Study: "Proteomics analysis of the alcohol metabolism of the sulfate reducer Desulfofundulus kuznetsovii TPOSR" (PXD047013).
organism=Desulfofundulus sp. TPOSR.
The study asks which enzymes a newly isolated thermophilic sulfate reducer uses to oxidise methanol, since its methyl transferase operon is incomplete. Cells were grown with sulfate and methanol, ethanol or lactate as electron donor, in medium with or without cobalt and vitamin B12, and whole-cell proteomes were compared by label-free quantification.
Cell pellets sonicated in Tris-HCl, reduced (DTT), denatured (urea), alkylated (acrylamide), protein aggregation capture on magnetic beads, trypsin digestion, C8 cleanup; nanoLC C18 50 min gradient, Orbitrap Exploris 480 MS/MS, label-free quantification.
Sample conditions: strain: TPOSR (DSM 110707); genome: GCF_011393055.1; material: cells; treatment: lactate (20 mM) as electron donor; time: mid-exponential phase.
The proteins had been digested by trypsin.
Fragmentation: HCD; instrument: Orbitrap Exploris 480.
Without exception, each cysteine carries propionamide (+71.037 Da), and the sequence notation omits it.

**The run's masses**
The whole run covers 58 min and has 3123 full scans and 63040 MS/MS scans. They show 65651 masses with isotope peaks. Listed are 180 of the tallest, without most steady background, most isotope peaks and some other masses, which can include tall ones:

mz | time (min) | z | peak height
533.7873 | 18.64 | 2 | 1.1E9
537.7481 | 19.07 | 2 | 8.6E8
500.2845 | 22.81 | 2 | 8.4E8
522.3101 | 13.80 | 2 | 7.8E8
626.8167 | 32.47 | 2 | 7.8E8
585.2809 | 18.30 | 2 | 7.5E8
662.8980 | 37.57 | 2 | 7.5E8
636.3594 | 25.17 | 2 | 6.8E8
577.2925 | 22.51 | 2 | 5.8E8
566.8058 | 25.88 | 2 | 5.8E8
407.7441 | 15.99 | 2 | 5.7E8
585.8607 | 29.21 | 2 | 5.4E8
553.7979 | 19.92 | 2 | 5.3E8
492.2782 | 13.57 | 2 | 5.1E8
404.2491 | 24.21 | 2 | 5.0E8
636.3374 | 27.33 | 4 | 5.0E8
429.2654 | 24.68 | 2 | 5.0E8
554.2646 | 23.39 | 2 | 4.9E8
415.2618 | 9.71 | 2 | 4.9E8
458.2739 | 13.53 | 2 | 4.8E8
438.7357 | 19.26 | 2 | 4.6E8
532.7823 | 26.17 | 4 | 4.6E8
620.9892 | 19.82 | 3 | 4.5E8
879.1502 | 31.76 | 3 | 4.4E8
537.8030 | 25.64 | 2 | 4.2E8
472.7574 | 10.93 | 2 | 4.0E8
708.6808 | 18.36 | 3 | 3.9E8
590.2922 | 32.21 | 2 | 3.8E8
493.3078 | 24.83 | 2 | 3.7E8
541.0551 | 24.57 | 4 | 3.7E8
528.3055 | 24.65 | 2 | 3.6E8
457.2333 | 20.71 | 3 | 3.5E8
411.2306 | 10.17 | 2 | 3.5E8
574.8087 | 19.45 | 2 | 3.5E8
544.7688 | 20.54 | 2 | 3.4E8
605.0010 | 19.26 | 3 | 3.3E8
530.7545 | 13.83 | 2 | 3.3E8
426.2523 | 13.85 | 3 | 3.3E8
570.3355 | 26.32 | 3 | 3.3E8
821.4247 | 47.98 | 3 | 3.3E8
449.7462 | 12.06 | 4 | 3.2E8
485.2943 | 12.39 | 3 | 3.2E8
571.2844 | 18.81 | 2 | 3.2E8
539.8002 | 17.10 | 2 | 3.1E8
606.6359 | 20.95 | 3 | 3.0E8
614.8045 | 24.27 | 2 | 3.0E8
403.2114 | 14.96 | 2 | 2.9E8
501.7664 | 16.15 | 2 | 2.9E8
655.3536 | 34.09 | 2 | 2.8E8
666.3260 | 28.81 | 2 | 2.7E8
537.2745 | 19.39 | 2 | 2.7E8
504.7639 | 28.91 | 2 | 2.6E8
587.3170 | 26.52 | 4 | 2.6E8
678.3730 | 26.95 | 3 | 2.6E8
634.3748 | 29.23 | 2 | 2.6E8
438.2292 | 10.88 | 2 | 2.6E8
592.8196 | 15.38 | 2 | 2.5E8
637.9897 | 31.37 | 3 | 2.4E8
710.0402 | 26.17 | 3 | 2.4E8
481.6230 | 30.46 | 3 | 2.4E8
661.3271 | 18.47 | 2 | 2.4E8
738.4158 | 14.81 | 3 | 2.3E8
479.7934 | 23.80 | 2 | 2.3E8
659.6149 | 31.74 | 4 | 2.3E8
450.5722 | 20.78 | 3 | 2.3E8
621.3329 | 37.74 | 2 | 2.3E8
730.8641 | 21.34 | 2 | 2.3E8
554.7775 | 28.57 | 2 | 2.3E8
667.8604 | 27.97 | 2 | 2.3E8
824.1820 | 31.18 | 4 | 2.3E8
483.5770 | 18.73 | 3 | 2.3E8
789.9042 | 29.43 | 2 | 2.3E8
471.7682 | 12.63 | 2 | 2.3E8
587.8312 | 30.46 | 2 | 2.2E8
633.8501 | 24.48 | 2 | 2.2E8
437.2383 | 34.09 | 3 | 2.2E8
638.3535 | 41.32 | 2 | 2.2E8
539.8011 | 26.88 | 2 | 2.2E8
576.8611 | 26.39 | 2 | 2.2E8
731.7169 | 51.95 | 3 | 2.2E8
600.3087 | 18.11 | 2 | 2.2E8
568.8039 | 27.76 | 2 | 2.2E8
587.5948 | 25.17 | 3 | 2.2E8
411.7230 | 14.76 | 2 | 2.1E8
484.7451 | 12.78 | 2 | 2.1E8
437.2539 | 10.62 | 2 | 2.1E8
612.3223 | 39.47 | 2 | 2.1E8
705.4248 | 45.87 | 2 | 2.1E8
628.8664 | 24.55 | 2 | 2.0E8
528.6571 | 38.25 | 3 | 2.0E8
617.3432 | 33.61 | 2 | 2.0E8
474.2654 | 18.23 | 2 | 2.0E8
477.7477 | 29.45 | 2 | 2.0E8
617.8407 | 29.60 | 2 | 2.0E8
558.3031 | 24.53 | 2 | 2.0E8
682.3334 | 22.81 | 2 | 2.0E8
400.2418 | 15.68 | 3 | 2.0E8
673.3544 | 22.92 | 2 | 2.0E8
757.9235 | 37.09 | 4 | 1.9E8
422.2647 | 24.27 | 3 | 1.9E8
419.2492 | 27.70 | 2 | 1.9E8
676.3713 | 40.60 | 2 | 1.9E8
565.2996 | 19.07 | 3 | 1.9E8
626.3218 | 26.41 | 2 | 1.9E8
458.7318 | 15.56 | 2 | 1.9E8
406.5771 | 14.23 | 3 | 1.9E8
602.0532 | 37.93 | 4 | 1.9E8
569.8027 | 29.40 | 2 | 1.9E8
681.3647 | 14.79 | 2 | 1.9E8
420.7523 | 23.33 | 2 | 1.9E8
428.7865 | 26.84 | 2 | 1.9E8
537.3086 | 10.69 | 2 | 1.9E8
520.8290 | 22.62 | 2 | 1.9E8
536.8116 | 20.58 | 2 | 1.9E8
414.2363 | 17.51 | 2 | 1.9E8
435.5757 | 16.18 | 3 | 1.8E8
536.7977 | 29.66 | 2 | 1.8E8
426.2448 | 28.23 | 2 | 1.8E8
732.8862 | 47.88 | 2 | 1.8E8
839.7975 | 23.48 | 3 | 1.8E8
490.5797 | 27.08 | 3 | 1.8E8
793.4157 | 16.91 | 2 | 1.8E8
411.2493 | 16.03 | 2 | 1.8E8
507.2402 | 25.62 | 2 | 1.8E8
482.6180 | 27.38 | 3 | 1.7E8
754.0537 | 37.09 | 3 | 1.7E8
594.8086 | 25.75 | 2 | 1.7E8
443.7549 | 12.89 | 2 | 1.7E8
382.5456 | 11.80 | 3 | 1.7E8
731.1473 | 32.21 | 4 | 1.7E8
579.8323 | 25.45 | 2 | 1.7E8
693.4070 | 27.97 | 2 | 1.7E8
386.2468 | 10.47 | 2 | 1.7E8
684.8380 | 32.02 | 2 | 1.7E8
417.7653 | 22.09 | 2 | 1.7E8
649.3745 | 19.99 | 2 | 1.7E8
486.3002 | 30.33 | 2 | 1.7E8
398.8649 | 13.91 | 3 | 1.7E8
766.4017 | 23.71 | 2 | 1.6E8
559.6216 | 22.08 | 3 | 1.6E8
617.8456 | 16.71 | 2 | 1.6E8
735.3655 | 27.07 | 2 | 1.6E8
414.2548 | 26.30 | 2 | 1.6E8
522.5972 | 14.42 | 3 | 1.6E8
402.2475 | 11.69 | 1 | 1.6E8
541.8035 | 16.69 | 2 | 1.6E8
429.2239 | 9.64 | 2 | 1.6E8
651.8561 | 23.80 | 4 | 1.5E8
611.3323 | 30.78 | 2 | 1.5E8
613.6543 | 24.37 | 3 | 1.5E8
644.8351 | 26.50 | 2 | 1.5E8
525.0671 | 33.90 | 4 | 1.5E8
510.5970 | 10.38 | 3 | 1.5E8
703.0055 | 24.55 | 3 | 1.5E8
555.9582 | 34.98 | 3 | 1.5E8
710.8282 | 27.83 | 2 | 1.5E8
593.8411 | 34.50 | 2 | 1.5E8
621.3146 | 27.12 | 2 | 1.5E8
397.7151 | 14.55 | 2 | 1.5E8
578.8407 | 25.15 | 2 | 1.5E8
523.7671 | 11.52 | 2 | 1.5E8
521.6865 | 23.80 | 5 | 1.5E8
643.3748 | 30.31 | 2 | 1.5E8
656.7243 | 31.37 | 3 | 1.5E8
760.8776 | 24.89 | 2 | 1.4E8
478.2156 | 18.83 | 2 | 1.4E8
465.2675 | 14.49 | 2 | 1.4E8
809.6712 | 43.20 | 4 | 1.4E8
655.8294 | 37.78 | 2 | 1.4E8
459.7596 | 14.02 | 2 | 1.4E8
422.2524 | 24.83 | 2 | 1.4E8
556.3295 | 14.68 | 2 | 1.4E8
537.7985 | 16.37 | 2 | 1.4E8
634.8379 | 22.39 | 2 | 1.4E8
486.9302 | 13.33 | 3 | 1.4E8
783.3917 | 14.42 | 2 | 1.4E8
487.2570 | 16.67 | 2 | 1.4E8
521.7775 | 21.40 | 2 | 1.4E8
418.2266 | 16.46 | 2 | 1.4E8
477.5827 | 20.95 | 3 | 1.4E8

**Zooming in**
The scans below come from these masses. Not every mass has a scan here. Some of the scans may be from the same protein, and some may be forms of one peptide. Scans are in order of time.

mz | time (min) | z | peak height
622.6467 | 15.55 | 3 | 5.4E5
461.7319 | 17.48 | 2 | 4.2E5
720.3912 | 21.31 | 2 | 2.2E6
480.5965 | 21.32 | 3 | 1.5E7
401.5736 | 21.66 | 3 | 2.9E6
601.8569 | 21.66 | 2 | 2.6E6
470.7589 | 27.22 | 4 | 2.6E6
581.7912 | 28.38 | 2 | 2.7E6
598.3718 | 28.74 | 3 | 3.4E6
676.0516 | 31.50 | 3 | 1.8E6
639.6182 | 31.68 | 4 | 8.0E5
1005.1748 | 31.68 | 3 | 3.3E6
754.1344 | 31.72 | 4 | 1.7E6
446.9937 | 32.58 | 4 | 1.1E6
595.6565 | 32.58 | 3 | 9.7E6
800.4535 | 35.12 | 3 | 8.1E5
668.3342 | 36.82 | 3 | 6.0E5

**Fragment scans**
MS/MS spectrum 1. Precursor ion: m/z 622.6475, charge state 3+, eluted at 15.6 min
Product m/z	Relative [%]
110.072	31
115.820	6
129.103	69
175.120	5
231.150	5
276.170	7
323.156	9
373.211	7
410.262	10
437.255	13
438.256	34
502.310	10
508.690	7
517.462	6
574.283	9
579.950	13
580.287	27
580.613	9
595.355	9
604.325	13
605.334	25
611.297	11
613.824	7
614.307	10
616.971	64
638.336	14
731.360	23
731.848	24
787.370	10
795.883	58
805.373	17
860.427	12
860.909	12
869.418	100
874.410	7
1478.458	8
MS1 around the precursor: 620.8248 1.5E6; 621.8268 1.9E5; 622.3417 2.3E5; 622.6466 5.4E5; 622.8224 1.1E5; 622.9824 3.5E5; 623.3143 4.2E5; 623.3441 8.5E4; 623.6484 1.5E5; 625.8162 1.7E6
Possible sequences:
1. KFEADREEMLDRAQK [90%]
Annotation:
  129.103 y1-H2O
  276.170 b2
  502.310 y4
  579.950 y14^3+
  580.287 y14^3+ iso1
  616.971 precursor-NH3^3+
  638.336 y10^2+
  731.360 y12^2+
  787.370 b13-H2O^2+
  795.883 y13^2+
  860.909 y14-NH3^2+
  869.418 y14^2+

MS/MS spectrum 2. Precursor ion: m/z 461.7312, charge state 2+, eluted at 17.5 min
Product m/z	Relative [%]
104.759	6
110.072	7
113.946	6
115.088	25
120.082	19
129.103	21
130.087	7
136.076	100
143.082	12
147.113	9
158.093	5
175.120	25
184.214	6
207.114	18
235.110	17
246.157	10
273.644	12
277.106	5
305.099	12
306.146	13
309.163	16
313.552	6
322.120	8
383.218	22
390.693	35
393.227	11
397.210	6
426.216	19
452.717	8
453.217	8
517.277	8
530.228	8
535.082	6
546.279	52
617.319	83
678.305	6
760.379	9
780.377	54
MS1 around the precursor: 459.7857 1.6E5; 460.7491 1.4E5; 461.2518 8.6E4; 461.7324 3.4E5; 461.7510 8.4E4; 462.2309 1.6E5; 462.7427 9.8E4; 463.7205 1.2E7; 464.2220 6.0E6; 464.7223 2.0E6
Possible sequences:
1. AAYAYHAR [99%]
Annotation:
  110.072 Imm-H
  115.088 a2
  136.076 Imm-Y
  143.082 b2
  158.093 y1-NH3
  175.120 y1
  207.114 internal AY-CO
  235.110 internal AY
  246.157 y2
  273.644 y4^2+
  306.146 b3
  309.163 y5^2+
  383.218 y3
  390.693 y6^2+
  426.216 y7^2+
  453.217 precursor-NH3^2+
  546.279 y4
  617.319 y5
  780.377 y6

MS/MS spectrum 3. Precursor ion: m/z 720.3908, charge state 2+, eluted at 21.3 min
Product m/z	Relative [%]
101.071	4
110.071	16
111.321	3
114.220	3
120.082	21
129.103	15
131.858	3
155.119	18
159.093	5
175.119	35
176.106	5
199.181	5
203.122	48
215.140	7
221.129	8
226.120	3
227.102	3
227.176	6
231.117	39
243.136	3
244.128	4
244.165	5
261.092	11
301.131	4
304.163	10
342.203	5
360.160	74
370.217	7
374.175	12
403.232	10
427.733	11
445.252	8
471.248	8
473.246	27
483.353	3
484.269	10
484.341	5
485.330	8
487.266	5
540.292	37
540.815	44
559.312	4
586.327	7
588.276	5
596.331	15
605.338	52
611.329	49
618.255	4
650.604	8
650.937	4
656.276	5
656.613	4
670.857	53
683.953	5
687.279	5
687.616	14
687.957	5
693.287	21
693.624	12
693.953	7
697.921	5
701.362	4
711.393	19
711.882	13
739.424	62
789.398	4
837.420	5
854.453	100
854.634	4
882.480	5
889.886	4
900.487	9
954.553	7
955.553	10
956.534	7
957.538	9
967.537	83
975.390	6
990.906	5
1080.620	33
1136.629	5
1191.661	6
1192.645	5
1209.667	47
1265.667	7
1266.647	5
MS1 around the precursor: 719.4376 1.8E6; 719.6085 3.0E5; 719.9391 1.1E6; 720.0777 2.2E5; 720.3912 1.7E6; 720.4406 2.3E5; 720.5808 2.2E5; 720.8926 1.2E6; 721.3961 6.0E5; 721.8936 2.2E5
Possible sequences:
1. VMELLDKAHVER [99%]
Annotation:
  110.071 Imm-H
  175.119 y1
  199.181 internal LL-CO
  203.122 a2
  215.140 internal EL-CO
  227.176 internal LL
  231.117 b2
  243.136 internal EL
  244.128 internal DK
  261.092 internal ME
  304.163 y2
  342.203 internal LLD
  360.160 b3
  370.217 y6^2+
  374.175 internal MEL
  403.232 y3
  427.733 y7^2+
  445.252 a4
  471.248 internal ELLD
  473.246 b4
  484.269 y8^2+
  540.292 y4
  540.815 y9^2+
  586.327 b5
  596.331 y10-H2O^2+
  605.338 y10^2+
  611.329 y5
  670.857 y11^2+
  701.362 b6
  711.393 precursor-H2O^2+
  711.882 precursor-NH3^2+
  739.424 y6
  837.420 y7-NH3
  854.453 y7
  882.480 b8-H2O
  900.487 b8
  967.537 y8
  1080.620 y9
  1136.629 b10
  1191.661 y10-H2O
  1192.645 y10-NH3
  1209.667 y10
  1265.667 b11

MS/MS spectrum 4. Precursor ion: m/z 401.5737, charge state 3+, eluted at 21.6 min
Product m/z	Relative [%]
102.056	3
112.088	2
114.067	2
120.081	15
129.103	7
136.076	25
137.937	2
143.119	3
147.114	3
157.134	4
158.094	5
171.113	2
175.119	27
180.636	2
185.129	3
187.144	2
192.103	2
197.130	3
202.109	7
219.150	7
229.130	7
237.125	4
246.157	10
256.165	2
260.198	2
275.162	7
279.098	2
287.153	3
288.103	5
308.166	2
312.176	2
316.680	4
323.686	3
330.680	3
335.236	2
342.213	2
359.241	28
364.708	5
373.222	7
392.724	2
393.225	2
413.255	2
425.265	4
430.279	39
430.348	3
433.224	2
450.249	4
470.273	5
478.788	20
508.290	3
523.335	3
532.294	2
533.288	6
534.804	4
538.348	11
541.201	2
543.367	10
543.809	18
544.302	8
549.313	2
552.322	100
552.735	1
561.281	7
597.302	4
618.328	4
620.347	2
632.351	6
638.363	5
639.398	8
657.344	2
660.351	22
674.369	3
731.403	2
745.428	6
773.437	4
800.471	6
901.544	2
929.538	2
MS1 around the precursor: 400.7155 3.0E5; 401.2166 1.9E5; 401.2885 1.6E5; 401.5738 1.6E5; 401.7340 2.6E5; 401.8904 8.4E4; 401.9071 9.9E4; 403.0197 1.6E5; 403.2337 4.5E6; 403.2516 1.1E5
Possible sequences:
1. VFREQLALAR [99%]
Annotation:
  102.056 Imm-E
  112.088 Imm-R-NH3
  120.081 Imm-F
  157.134 internal LA-CO
  158.094 y1-NH3
  175.119 y1
  185.129 internal LA
  219.150 a2
  229.130 b2-H2O
  246.157 y2
  256.165 internal ALA
  330.680 b5^2+
  342.213 y3-NH3
  359.241 y3
  413.255 y4-NH3
  430.279 y4
  433.224 internal FRE
  470.273 b8-H2O^2+
  478.788 y8^2+
  532.294 b4
  543.367 y5
  543.809 y9-NH3^2+
  552.322 y9^2+
  561.281 internal FREQ
  632.351 a5
  660.351 b5
  773.437 b6
  800.471 y7

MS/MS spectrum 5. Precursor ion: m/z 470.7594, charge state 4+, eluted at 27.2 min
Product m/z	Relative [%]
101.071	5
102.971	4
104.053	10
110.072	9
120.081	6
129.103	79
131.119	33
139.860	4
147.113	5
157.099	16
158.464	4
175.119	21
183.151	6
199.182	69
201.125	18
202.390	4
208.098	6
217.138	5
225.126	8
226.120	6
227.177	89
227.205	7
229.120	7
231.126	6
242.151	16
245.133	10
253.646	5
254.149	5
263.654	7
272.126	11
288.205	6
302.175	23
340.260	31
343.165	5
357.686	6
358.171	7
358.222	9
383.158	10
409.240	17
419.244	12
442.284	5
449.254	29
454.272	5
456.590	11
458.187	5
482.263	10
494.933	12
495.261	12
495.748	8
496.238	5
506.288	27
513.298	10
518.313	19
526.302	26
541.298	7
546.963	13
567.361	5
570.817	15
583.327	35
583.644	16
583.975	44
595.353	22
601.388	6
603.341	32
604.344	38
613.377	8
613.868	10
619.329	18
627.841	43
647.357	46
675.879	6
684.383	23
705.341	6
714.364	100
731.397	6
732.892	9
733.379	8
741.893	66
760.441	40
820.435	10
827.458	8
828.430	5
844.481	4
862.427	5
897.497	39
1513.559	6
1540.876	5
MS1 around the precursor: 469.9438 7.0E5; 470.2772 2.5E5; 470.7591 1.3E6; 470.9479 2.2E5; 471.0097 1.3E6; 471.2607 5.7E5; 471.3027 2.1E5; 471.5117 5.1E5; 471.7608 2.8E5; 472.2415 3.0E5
Possible sequences:
1. LQGVDINDKHIEVMIR [99%]
Annotation:
  101.071 Imm-Q
  104.053 Imm-M
  110.072 Imm-H
  175.119 y1
  225.126 b2-NH3
  242.151 b2
  272.126 internal GVD
  288.205 y2
  343.165 internal DIN
  358.171 internal NDK
  419.244 y3
  449.254 y7^2+
  456.590 y11^3+
  458.187 internal DIND
  494.933 y12^3+
  495.261 b5-H2O
  496.238 b5-NH3
  513.298 y8^2+
  518.313 y4
  546.963 y14^3+
  570.817 y9^2+
  619.329 y10-NH3^2+
  627.841 y10^2+
  647.357 y5
  684.383 y11^2+
  731.397 b13^2+
  732.892 y12-H2O^2+
  733.379 y12-NH3^2+
  741.893 y12^2+
  760.441 y6
  897.497 y7

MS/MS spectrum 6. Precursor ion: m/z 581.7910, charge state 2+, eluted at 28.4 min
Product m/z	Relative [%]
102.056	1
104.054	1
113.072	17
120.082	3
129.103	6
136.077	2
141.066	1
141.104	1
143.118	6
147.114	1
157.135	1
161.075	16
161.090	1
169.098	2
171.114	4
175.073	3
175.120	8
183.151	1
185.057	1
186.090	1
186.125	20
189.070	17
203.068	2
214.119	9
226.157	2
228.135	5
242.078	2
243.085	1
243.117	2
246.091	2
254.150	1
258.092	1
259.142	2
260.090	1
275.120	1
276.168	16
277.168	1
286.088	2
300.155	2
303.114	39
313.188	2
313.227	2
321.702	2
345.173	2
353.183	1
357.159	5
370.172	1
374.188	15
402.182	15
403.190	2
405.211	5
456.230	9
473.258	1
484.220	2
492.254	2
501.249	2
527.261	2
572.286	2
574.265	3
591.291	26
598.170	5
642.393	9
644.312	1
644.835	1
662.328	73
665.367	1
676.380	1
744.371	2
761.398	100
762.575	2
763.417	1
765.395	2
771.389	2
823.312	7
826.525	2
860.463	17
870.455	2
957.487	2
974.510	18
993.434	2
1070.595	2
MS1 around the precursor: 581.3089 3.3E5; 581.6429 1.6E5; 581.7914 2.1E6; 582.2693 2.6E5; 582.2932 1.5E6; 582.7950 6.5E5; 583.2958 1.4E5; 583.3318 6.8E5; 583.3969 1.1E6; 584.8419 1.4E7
Possible sequences:
1. GMNVVAWETR [99%]
Annotation:
  102.056 Imm-E
  104.054 Imm-M
  143.118 internal VA-CO
  161.075 a2
  171.114 internal VA
  175.120 y1
  186.125 internal NV-CO
  189.070 b2
  214.119 internal NV
  246.091 internal MN
  259.142 y2-NH3
  275.120 a3
  276.168 y2
  286.088 b3-NH3
  303.114 b3
  313.188 internal NVV
  374.188 a4
  402.182 b4
  405.211 y3
  473.258 a5
  484.220 b5-NH3
  501.249 b5
  572.286 b6
  574.265 y4-NH3
  591.291 y4
  644.312 y5-H2O
  662.328 y5
  744.371 y6-NH3
  761.398 y6
  860.463 y7
  957.487 y8-NH3
  974.510 y8

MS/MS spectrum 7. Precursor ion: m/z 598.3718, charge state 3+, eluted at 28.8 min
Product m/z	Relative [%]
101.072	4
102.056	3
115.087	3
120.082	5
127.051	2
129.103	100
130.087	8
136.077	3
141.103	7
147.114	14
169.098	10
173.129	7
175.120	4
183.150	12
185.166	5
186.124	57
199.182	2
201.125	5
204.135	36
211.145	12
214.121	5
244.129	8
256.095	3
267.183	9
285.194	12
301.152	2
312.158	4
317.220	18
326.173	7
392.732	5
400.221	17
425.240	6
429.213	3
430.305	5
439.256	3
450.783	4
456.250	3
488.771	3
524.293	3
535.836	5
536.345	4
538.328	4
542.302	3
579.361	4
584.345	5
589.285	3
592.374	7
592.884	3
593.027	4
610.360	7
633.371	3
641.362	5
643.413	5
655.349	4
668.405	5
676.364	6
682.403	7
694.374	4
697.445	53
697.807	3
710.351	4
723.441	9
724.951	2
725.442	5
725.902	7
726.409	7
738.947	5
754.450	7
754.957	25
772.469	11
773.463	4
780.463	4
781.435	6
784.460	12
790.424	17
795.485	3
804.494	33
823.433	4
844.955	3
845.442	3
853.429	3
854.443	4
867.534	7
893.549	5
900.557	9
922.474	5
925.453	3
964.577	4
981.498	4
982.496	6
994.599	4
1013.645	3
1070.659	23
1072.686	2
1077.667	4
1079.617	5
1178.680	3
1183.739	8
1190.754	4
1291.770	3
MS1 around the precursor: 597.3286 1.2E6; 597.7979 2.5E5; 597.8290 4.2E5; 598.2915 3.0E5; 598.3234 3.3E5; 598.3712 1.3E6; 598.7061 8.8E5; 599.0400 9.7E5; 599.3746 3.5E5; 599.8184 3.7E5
Possible sequences:
1. GKVDPLIGLKENVIIGK [99%]
Annotation:
  102.056 Imm-E
  129.103 y1-H2O
  130.087 y1-NH3
  147.114 y1
  169.098 b2-NH3
  183.150 internal PL-CO
  186.124 b2
  204.135 y2
  211.145 internal PL
  214.121 internal NV
  267.183 b3-H2O
  285.194 b3
  312.158 internal VDP
  317.220 y3
  326.173 internal DPL
  400.221 b4
  425.240 internal VDPL
  430.305 y4
  439.256 internal DPLI
  450.783 y8^2+
  456.250 internal ENVI
  535.836 y10^2+
  579.361 y16^3+
  592.374 y11^2+
  610.360 b6
  643.413 y6
  682.403 b13^2+
  697.445 y13^2+
  723.441 b7
  738.947 b14^2+
  754.450 y7-H2O
  754.957 y14^2+
  772.469 y7
  780.463 b8
  795.485 b15^2+
  804.494 y15^2+
  893.549 b9
  900.557 y8
  1013.645 y9
  1070.659 y10
  1183.739 y11

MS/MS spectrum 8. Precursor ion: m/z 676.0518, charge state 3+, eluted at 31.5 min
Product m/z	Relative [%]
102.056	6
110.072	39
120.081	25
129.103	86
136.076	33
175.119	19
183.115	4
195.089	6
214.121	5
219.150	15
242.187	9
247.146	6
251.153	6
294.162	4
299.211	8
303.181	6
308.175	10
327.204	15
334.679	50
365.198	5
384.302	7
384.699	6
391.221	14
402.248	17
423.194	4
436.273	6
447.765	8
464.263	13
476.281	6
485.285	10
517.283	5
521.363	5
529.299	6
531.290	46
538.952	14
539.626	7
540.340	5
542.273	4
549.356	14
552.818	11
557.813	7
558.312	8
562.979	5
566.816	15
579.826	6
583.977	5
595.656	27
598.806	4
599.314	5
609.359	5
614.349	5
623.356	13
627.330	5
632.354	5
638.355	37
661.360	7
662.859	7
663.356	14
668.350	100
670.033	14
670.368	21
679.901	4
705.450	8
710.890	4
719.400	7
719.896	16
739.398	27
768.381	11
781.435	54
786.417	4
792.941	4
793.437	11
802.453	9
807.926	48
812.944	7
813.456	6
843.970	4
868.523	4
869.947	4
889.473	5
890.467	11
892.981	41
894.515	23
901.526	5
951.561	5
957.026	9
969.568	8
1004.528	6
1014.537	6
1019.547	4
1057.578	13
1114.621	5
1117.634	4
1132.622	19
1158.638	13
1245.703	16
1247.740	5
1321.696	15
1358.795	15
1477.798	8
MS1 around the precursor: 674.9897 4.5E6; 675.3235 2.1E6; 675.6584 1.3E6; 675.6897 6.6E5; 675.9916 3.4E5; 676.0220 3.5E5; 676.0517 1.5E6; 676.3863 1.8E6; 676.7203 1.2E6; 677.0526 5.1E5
Possible sequences:
1. IKGLHGVYTYLLHEVQR [99%]
Annotation:
  102.056 Imm-E
  110.072 Imm-H
  136.076 Imm-Y
  175.119 y1
  195.089 internal HG
  242.187 b2
  251.153 internal LH
  299.211 b3
  303.181 y2
  308.175 internal GLH
  334.679 y5^2+
  365.198 internal GLHG
  391.221 y6^2+
  402.248 y3
  447.765 y7^2+
  476.281 b9-H2O^2+
  485.285 b9^2+
  521.363 a5
  529.299 y8^2+
  531.290 y4
  549.356 b5
  557.813 b10-H2O^2+
  558.312 b10-NH3^2+
  566.816 b10^2+
  579.826 y9^2+
  595.656 y15^3+
  614.349 b11-H2O^2+
  623.356 b11^2+
  638.355 y16^3+
  661.360 y10^2+
  668.350 y5
  670.368 precursor-NH3^3+
  679.901 b12^2+
  705.450 b7
  710.890 y11^2+
  739.398 y12^2+
  781.435 y6
  807.926 y13^2+
  812.944 b14^2+
  868.523 b8
  892.981 y15^2+
  894.515 y7
  951.561 b9-H2O
  957.026 y16^2+
  969.568 b9
  1057.578 y8
  1114.621 b10-H2O
  1132.622 b10
  1158.638 y9
  1245.703 b11
  1321.696 y10
  1358.795 b12
  1477.798 y12

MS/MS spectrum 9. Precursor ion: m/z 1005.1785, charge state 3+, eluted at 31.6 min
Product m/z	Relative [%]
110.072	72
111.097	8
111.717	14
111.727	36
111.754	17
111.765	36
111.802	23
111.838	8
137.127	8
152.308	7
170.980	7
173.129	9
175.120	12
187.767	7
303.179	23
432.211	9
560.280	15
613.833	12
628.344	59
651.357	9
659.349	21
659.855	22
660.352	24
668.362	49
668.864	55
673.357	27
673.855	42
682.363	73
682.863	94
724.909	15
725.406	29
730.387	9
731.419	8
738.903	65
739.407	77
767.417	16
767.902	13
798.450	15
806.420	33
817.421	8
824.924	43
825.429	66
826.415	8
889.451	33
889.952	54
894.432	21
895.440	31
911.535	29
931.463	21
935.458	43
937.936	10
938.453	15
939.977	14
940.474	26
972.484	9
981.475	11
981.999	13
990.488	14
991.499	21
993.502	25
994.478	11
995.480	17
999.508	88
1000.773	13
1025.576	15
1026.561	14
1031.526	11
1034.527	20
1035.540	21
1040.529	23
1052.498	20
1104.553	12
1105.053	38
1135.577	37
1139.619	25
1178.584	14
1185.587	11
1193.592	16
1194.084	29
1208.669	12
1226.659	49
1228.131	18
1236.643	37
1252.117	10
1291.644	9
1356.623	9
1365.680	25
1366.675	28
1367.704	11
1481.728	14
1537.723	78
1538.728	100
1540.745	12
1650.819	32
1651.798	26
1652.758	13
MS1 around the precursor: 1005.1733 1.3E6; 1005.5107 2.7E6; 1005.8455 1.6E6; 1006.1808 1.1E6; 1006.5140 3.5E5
Possible sequences:
1. SLGRVDGLINNSHLGDETTVEFVQEGAR [99%]
Annotation:
  110.072 Imm-H
  173.129 a2
  175.120 y1
  303.179 y3
  560.280 y5
  613.833 b12^2+
  628.344 b6
  659.349 y6
  673.357 b13-H2O^2+
  673.855 b13-NH3^2+
  682.363 b13^2+
  682.863 b13^2+ iso1
  730.387 b14-NH3^2+
  738.903 b14^2+
  739.407 b14^2+ iso1
  767.417 b15^2+
  798.450 b8
  806.420 y7
  824.924 b16^2+
  825.429 b16^2+ iso1
  889.451 b17^2+
  889.952 b17^2+ iso1
  894.432 y16^2+
  911.535 b9
  931.463 b18-NH3^2+
  935.458 y8
  937.936 y17^2+
  939.977 b18^2+
  940.474 b18^2+ iso1
  981.475 b19-H2O^2+
  981.999 b19-NH3^2+
  990.488 b19^2+
  999.508 precursor-NH3^3+
  1025.576 b10
  1031.526 b20-NH3^2+
  1034.527 y9
  1104.553 b21^2+
  1135.577 y10
  1139.619 b11
  1193.592 y22^2+
  1194.084 y22^2+ iso1
  1226.659 b12
  1236.643 y11
  1291.644 b24^2+
  1365.680 y12
  1366.675 y12 iso1
  1537.723 y14
  1538.728 y14 iso1
  1650.819 y15

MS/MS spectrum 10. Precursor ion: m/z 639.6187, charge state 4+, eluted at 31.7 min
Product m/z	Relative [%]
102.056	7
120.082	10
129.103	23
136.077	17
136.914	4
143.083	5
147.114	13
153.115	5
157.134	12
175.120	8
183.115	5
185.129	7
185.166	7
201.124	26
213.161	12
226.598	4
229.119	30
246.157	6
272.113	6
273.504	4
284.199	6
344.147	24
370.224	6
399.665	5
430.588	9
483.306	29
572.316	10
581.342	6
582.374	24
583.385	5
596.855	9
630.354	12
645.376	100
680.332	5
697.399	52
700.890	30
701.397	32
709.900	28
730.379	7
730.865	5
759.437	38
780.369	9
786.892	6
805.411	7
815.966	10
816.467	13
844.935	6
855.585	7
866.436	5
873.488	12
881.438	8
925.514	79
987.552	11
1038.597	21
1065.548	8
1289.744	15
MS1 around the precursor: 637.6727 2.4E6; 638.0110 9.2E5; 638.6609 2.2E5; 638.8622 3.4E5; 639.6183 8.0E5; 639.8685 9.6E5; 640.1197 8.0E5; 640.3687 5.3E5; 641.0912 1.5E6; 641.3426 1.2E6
Possible sequences:
1. RVNLVDLDIVEPCYTLRPIKK [99%]
Annotation:
  102.056 Imm-E
  129.103 y1-H2O
  136.077 Imm-Y
  147.114 y1
  185.166 internal LV-CO
  201.124 internal DL-CO
  213.161 internal LV
  229.119 internal DL
  344.147 internal DLD
  370.224 b3
  430.588 y10^3+
  483.306 b4
  582.374 b5
  596.855 y9^2+
  645.376 y10^2+
  697.399 b6
  700.890 y11-H2O^2+
  701.397 y11-H2O^2+ iso1
  709.900 y11^2+
  759.437 y12^2+
  805.411 internal PCYTLR
  815.966 y13^2+
  816.467 y13^2+ iso1
  855.585 y7
  873.488 y14^2+
  925.514 b8
  987.552 y16^2+
  1038.597 b9
  1289.744 y10

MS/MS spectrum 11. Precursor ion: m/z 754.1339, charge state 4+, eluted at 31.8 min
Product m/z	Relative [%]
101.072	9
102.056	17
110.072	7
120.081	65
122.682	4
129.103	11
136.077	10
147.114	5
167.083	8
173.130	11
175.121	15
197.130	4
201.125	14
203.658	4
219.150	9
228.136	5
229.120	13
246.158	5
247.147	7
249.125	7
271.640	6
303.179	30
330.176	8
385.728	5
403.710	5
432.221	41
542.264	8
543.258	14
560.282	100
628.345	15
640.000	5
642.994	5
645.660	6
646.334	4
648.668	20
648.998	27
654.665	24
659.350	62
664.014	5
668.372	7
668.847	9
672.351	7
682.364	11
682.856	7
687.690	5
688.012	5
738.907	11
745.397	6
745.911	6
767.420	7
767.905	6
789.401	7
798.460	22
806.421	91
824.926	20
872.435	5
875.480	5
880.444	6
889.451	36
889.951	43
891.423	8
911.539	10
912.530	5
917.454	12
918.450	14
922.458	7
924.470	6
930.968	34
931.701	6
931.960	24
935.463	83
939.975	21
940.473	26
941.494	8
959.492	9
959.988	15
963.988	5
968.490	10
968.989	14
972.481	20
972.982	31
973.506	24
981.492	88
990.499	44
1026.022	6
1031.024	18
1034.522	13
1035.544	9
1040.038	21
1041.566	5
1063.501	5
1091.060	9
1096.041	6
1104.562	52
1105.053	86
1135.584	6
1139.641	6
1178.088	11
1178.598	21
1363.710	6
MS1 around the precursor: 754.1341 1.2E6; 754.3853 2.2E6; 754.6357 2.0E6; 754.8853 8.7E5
Same neutral mass as scan 9, at another charge and at about the same time. Shared peaks include scan 9's y1, y3, y5, y6, y7, y8, y9 and y10.
Possible sequences:
1. SLGRVDGLINNSHLGDETTVEFVQEGAR [99%]
Annotation:
  101.072 Imm-Q
  102.056 Imm-E
  110.072 Imm-H
  120.081 Imm-F
  173.130 a2
  175.121 y1
  201.125 b2
  219.150 internal FV-CO
  228.136 internal IN
  229.120 internal VE
  246.158 y2
  247.147 internal FV
  271.640 y5-H2O^2+
  303.179 y3
  330.176 y6^2+
  403.710 y7^2+
  432.221 y4
  542.264 y5-H2O
  543.258 y5-NH3
  560.282 y5
  628.345 b6
  659.350 y6
  682.364 b13^2+
  738.907 b14^2+
  767.420 b15^2+
  789.401 y7-NH3
  798.460 b8
  806.421 y7
  824.926 b16^2+
  880.444 b17-H2O^2+
  889.451 b17^2+
  889.951 b17^2+ iso1
  911.539 b9
  917.454 y8-H2O
  918.450 y8-NH3
  930.968 b18-H2O^2+
  935.463 y8
  939.975 b18^2+
  940.473 b18^2+ iso1
  981.492 b19-H2O^2+
  990.499 b19^2+
  1031.024 b20-H2O^2+
  1034.522 y9
  1040.038 b20^2+
  1096.041 b21-NH3^2+
  1104.562 b21^2+
  1135.584 y10
  1139.641 b11
  1178.088 b22^2+
  1178.598 b22^2+ iso1
  1363.710 b13

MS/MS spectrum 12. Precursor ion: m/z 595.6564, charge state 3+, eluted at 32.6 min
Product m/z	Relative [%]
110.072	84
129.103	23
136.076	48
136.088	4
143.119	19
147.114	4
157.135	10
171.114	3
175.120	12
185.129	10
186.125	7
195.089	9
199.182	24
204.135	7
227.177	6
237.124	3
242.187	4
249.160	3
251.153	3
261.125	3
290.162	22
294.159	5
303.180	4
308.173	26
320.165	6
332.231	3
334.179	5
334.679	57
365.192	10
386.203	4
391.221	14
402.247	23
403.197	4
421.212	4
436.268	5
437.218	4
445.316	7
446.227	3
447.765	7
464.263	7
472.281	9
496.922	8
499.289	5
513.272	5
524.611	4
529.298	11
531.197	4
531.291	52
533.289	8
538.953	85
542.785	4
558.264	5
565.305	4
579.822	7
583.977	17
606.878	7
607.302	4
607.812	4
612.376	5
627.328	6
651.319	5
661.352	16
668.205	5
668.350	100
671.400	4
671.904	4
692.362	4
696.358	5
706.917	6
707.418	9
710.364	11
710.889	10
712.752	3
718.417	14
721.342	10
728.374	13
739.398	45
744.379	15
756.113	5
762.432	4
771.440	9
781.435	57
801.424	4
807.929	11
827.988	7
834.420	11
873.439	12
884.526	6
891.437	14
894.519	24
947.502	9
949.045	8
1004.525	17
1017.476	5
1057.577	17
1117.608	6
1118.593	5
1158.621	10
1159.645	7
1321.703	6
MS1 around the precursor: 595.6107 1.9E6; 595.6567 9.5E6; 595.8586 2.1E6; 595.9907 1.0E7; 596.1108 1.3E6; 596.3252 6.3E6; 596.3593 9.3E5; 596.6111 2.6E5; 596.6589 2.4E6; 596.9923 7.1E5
Relative to scan 8, this peptide measures about 241.19 Da lighter. The peaks in common include that scan's y8^2+, y9, y9^2+, y10, y10^2+, y11^2+, y12^2+ and y13^2+. Shifted by that mass: that scan's b5 to 308.173 (b3 here), b7 to 464.263 (b5 here), b8 to 627.328 (b6 here), b9 to 728.374 (b7 here), b10 to 891.437 (b8 here).
Possible sequences:
1. GLHGVYTYLLHEVQR [99%]
Annotation:
  110.072 Imm-H
  136.076 Imm-Y
  143.119 a2
  171.114 b2
  175.120 y1
  195.089 internal HG
  199.182 internal LL-CO
  227.177 internal LL
  251.153 internal LH
  290.162 b3-H2O
  294.159 internal HGV
  303.180 y2
  308.173 b3
  320.165 internal GVY
  334.679 y5^2+
  365.192 b4
  391.221 y6^2+
  402.247 y3
  421.212 internal GVYT
  436.268 a5
  437.218 b8-H2O^2+
  446.227 b8^2+
  447.765 y7^2+
  464.263 b5
  513.272 y4-H2O
  529.298 y8^2+
  531.291 y4
  538.953 y13^3+
  579.822 y9^2+
  627.328 b6
  651.319 y5-NH3
  661.352 y10^2+
  668.350 y5
  692.362 b12^2+
  710.364 b7-H2O
  710.889 y11^2+
  728.374 b7
  739.398 y12^2+
  781.435 y6
  807.929 y13^2+
  873.439 b8-H2O
  891.437 b8
  894.519 y7
  1004.525 b9
  1057.577 y8
  1117.608 b10
  1158.621 y9
  1321.703 y10

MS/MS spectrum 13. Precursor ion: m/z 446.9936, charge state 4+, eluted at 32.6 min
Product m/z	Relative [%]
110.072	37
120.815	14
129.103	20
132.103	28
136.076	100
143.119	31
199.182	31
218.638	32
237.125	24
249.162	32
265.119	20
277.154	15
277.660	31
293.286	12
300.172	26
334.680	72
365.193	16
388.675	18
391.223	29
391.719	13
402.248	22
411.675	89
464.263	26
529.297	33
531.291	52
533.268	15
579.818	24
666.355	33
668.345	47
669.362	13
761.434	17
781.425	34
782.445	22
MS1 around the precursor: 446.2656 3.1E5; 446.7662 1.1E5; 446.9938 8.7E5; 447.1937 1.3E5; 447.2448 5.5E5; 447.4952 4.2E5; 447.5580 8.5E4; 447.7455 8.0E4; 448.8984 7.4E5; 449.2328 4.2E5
The same neutral mass as scan 12, in a different charge state and at about the same time. Recurring here: scan 12's y3, y4, y5, y5^2+, y6, y6^2+, y8^2+ and y9^2+.
Possible sequences:
1. GLHGVYTYLLHEVQR [99%]
Annotation:
  110.072 Imm-H
  136.076 Imm-Y
  143.119 a2
  237.125 internal YT-CO
  249.162 internal YL-CO
  265.119 internal YT
  277.154 internal YL
  334.680 y5^2+
  365.193 b4
  391.223 y6^2+
  402.248 y3
  464.263 b5
  529.297 y8^2+
  531.291 y4
  579.818 y9^2+
  668.345 y5
  781.425 y6

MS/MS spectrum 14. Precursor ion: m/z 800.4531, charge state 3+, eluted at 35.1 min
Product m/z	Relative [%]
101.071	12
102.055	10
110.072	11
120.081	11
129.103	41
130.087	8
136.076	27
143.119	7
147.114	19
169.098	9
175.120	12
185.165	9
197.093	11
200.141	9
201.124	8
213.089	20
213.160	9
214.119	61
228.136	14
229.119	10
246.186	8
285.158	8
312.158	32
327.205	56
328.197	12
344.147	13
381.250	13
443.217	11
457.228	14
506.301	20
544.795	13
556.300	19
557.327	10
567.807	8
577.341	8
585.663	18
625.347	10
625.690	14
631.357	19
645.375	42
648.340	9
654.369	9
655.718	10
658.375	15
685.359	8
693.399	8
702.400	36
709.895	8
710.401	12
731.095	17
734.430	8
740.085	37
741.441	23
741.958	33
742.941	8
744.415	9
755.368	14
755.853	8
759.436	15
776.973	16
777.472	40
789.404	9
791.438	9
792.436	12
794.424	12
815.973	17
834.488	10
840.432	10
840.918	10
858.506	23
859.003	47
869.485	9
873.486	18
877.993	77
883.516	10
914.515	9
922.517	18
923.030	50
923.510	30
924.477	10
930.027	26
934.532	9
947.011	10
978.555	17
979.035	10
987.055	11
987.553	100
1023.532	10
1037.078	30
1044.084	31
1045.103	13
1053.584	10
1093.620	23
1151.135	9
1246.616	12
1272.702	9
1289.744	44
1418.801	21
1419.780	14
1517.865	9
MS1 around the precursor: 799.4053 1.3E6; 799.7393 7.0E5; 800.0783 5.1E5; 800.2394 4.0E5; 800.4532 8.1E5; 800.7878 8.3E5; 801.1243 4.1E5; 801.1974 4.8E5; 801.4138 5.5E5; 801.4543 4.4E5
Against scan 10, the neutral mass is about 156.11 Da lighter. Shared peaks include scan 10's y1, y10, y10^2+, y11^2+, y12^2+, y13^2+, y14^2+ and y16^2+. Shifted by that mass: scan 10's b3 to 214.119 (b2 here), b4 to 327.205 (b3 here).
Possible sequences:
1. VNLVDLDIVEPCYTLRPIKK [99%]
Annotation:
  102.055 Imm-E
  129.103 y1-H2O
  130.087 y1-NH3
  136.076 Imm-Y
  147.114 y1
  197.093 b2-NH3
  214.119 b2
  327.205 b3
  344.147 internal DLD
  443.217 internal VDLD
  457.228 internal DLDI
  645.375 y10^2+
  709.895 y11^2+
  710.401 y11^2+ iso1
  759.436 y12^2+
  815.973 y13^2+
  873.486 y14^2+
  930.027 y15^2+
  979.035 y16-NH3^2+
  987.553 y16^2+
  1037.078 y17^2+
  1093.620 y18^2+
  1272.702 y10-NH3
  1289.744 y10
  1418.801 y11
  1517.865 y12

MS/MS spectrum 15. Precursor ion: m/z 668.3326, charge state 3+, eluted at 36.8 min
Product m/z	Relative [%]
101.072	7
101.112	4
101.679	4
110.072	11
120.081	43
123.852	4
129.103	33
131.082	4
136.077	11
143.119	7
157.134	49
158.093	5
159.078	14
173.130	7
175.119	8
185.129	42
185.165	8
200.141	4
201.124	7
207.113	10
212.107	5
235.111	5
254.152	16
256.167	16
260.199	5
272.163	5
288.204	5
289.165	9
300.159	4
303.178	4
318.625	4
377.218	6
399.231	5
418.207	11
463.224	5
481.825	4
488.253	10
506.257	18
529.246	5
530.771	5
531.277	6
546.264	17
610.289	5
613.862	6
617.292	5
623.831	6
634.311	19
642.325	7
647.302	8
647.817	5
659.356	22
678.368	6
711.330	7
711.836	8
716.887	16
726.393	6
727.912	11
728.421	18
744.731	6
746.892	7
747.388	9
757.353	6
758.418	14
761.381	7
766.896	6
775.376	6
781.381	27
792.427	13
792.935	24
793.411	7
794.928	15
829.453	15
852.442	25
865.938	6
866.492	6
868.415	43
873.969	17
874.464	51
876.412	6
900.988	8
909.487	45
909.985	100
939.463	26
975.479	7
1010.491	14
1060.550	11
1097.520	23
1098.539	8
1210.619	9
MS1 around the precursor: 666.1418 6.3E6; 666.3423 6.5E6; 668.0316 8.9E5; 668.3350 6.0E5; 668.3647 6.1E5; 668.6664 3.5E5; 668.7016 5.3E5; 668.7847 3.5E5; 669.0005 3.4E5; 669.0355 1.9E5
Possible sequences:
1. ASLATDSFLSAASFQETTR [99%]
Annotation:
  101.072 Imm-Q
  120.081 Imm-F
  131.082 a2
  158.093 y1-NH3
  159.078 b2
  175.119 y1
  254.152 b3-H2O
  272.163 b3
  377.218 y3
  488.253 y4-H2O
  506.257 y4
  617.292 y5-NH3
  634.311 y5
  775.376 b8-H2O
  781.381 y6
  868.415 y7
  939.463 y8
  975.479 b10-H2O
  1010.491 y9
  1097.520 y10
  1210.619 y11
Likely co-fragmented peptide: ALAYEVERQIAVLQEGGR, charge 3, m/z 668.03; its peaks: b2 185.129, b3 256.167, y4 418.207, y5 546.264, y7 758.418, y8 829.453

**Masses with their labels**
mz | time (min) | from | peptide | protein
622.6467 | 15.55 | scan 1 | KFEADREEMLDRAQK | TatD DNase family protein (A0A1M6HVH7)
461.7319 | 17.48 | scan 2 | AAYAYHAR | hcp
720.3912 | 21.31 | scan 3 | VMELLDKAHVER | hcp
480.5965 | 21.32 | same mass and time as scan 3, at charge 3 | VMELLDKAHVER | hcp
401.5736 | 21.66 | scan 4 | VFREQLALAR | TatD DNase family protein (A0A1M6HVH7)
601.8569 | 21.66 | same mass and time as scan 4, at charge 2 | VFREQLALAR | TatD DNase family protein (A0A1M6HVH7)
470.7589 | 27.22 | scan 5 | LQGVDINDKHIEVMIR | rpoC
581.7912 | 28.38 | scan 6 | GMNVVAWETR | ATP synthase (A0A1M6HU19)
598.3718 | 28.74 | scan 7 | GKVDPLIGLKENVIIGK | rpoC
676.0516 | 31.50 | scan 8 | IKGLHGVYTYLLHEVQR | rpoC
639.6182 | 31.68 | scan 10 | RVNLVDLDIVEPCYTLRPIKK | ATP synthase (A0A1M6HU19)
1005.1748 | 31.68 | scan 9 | SLGRVDGLINNSHLGDETTVEFVQEGAR | ATP synthase (A0A1M6HU19)
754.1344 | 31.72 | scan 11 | SLGRVDGLINNSHLGDETTVEFVQEGAR | ATP synthase (A0A1M6HU19)
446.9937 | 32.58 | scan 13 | GLHGVYTYLLHEVQR | rpoC
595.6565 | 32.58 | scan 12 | GLHGVYTYLLHEVQR | rpoC
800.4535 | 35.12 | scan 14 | VNLVDLDIVEPCYTLRPIKK | ATP synthase (A0A1M6HU19)
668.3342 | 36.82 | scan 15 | ASLATDSFLSAASFQETTR | rpoC

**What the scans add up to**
- Scans 1 and 4: 2 peptides of TatD DNase family protein (SAMN02745219_02115, A0A1M6HVH7, Desulfofundulus thermosubterraneus). These scans cover residues 15-29 and 112-121 of its 277 residues.
- Scans 2 and 3: 2 peptides of Hydroxylamine reductase (hcp, A0A1M6IQ41, Desulfofundulus thermosubterraneus). These scans cover residues 42-49 and 94-105 of its 428 residues.
- Scans 5, 7, 8, 12, 13 and 15: 5 peptides of DNA-directed RNA polymerase subunit beta' (rpoC, A0A1M6LZ86, Desulfofundulus thermosubterraneus). These scans cover residues 992-1008, 1012-1027, 1081-1099 and 1108-1124 of its 1169 residues.
- Scans 6, 9, 10, 11 and 14: 4 peptides of ATP synthase (SAMN02745219_02099, A0A1M6HU19, Desulfofundulus thermosubterraneus). These scans cover residues 40-60, 66-75 and 152-179 of its 227 residues.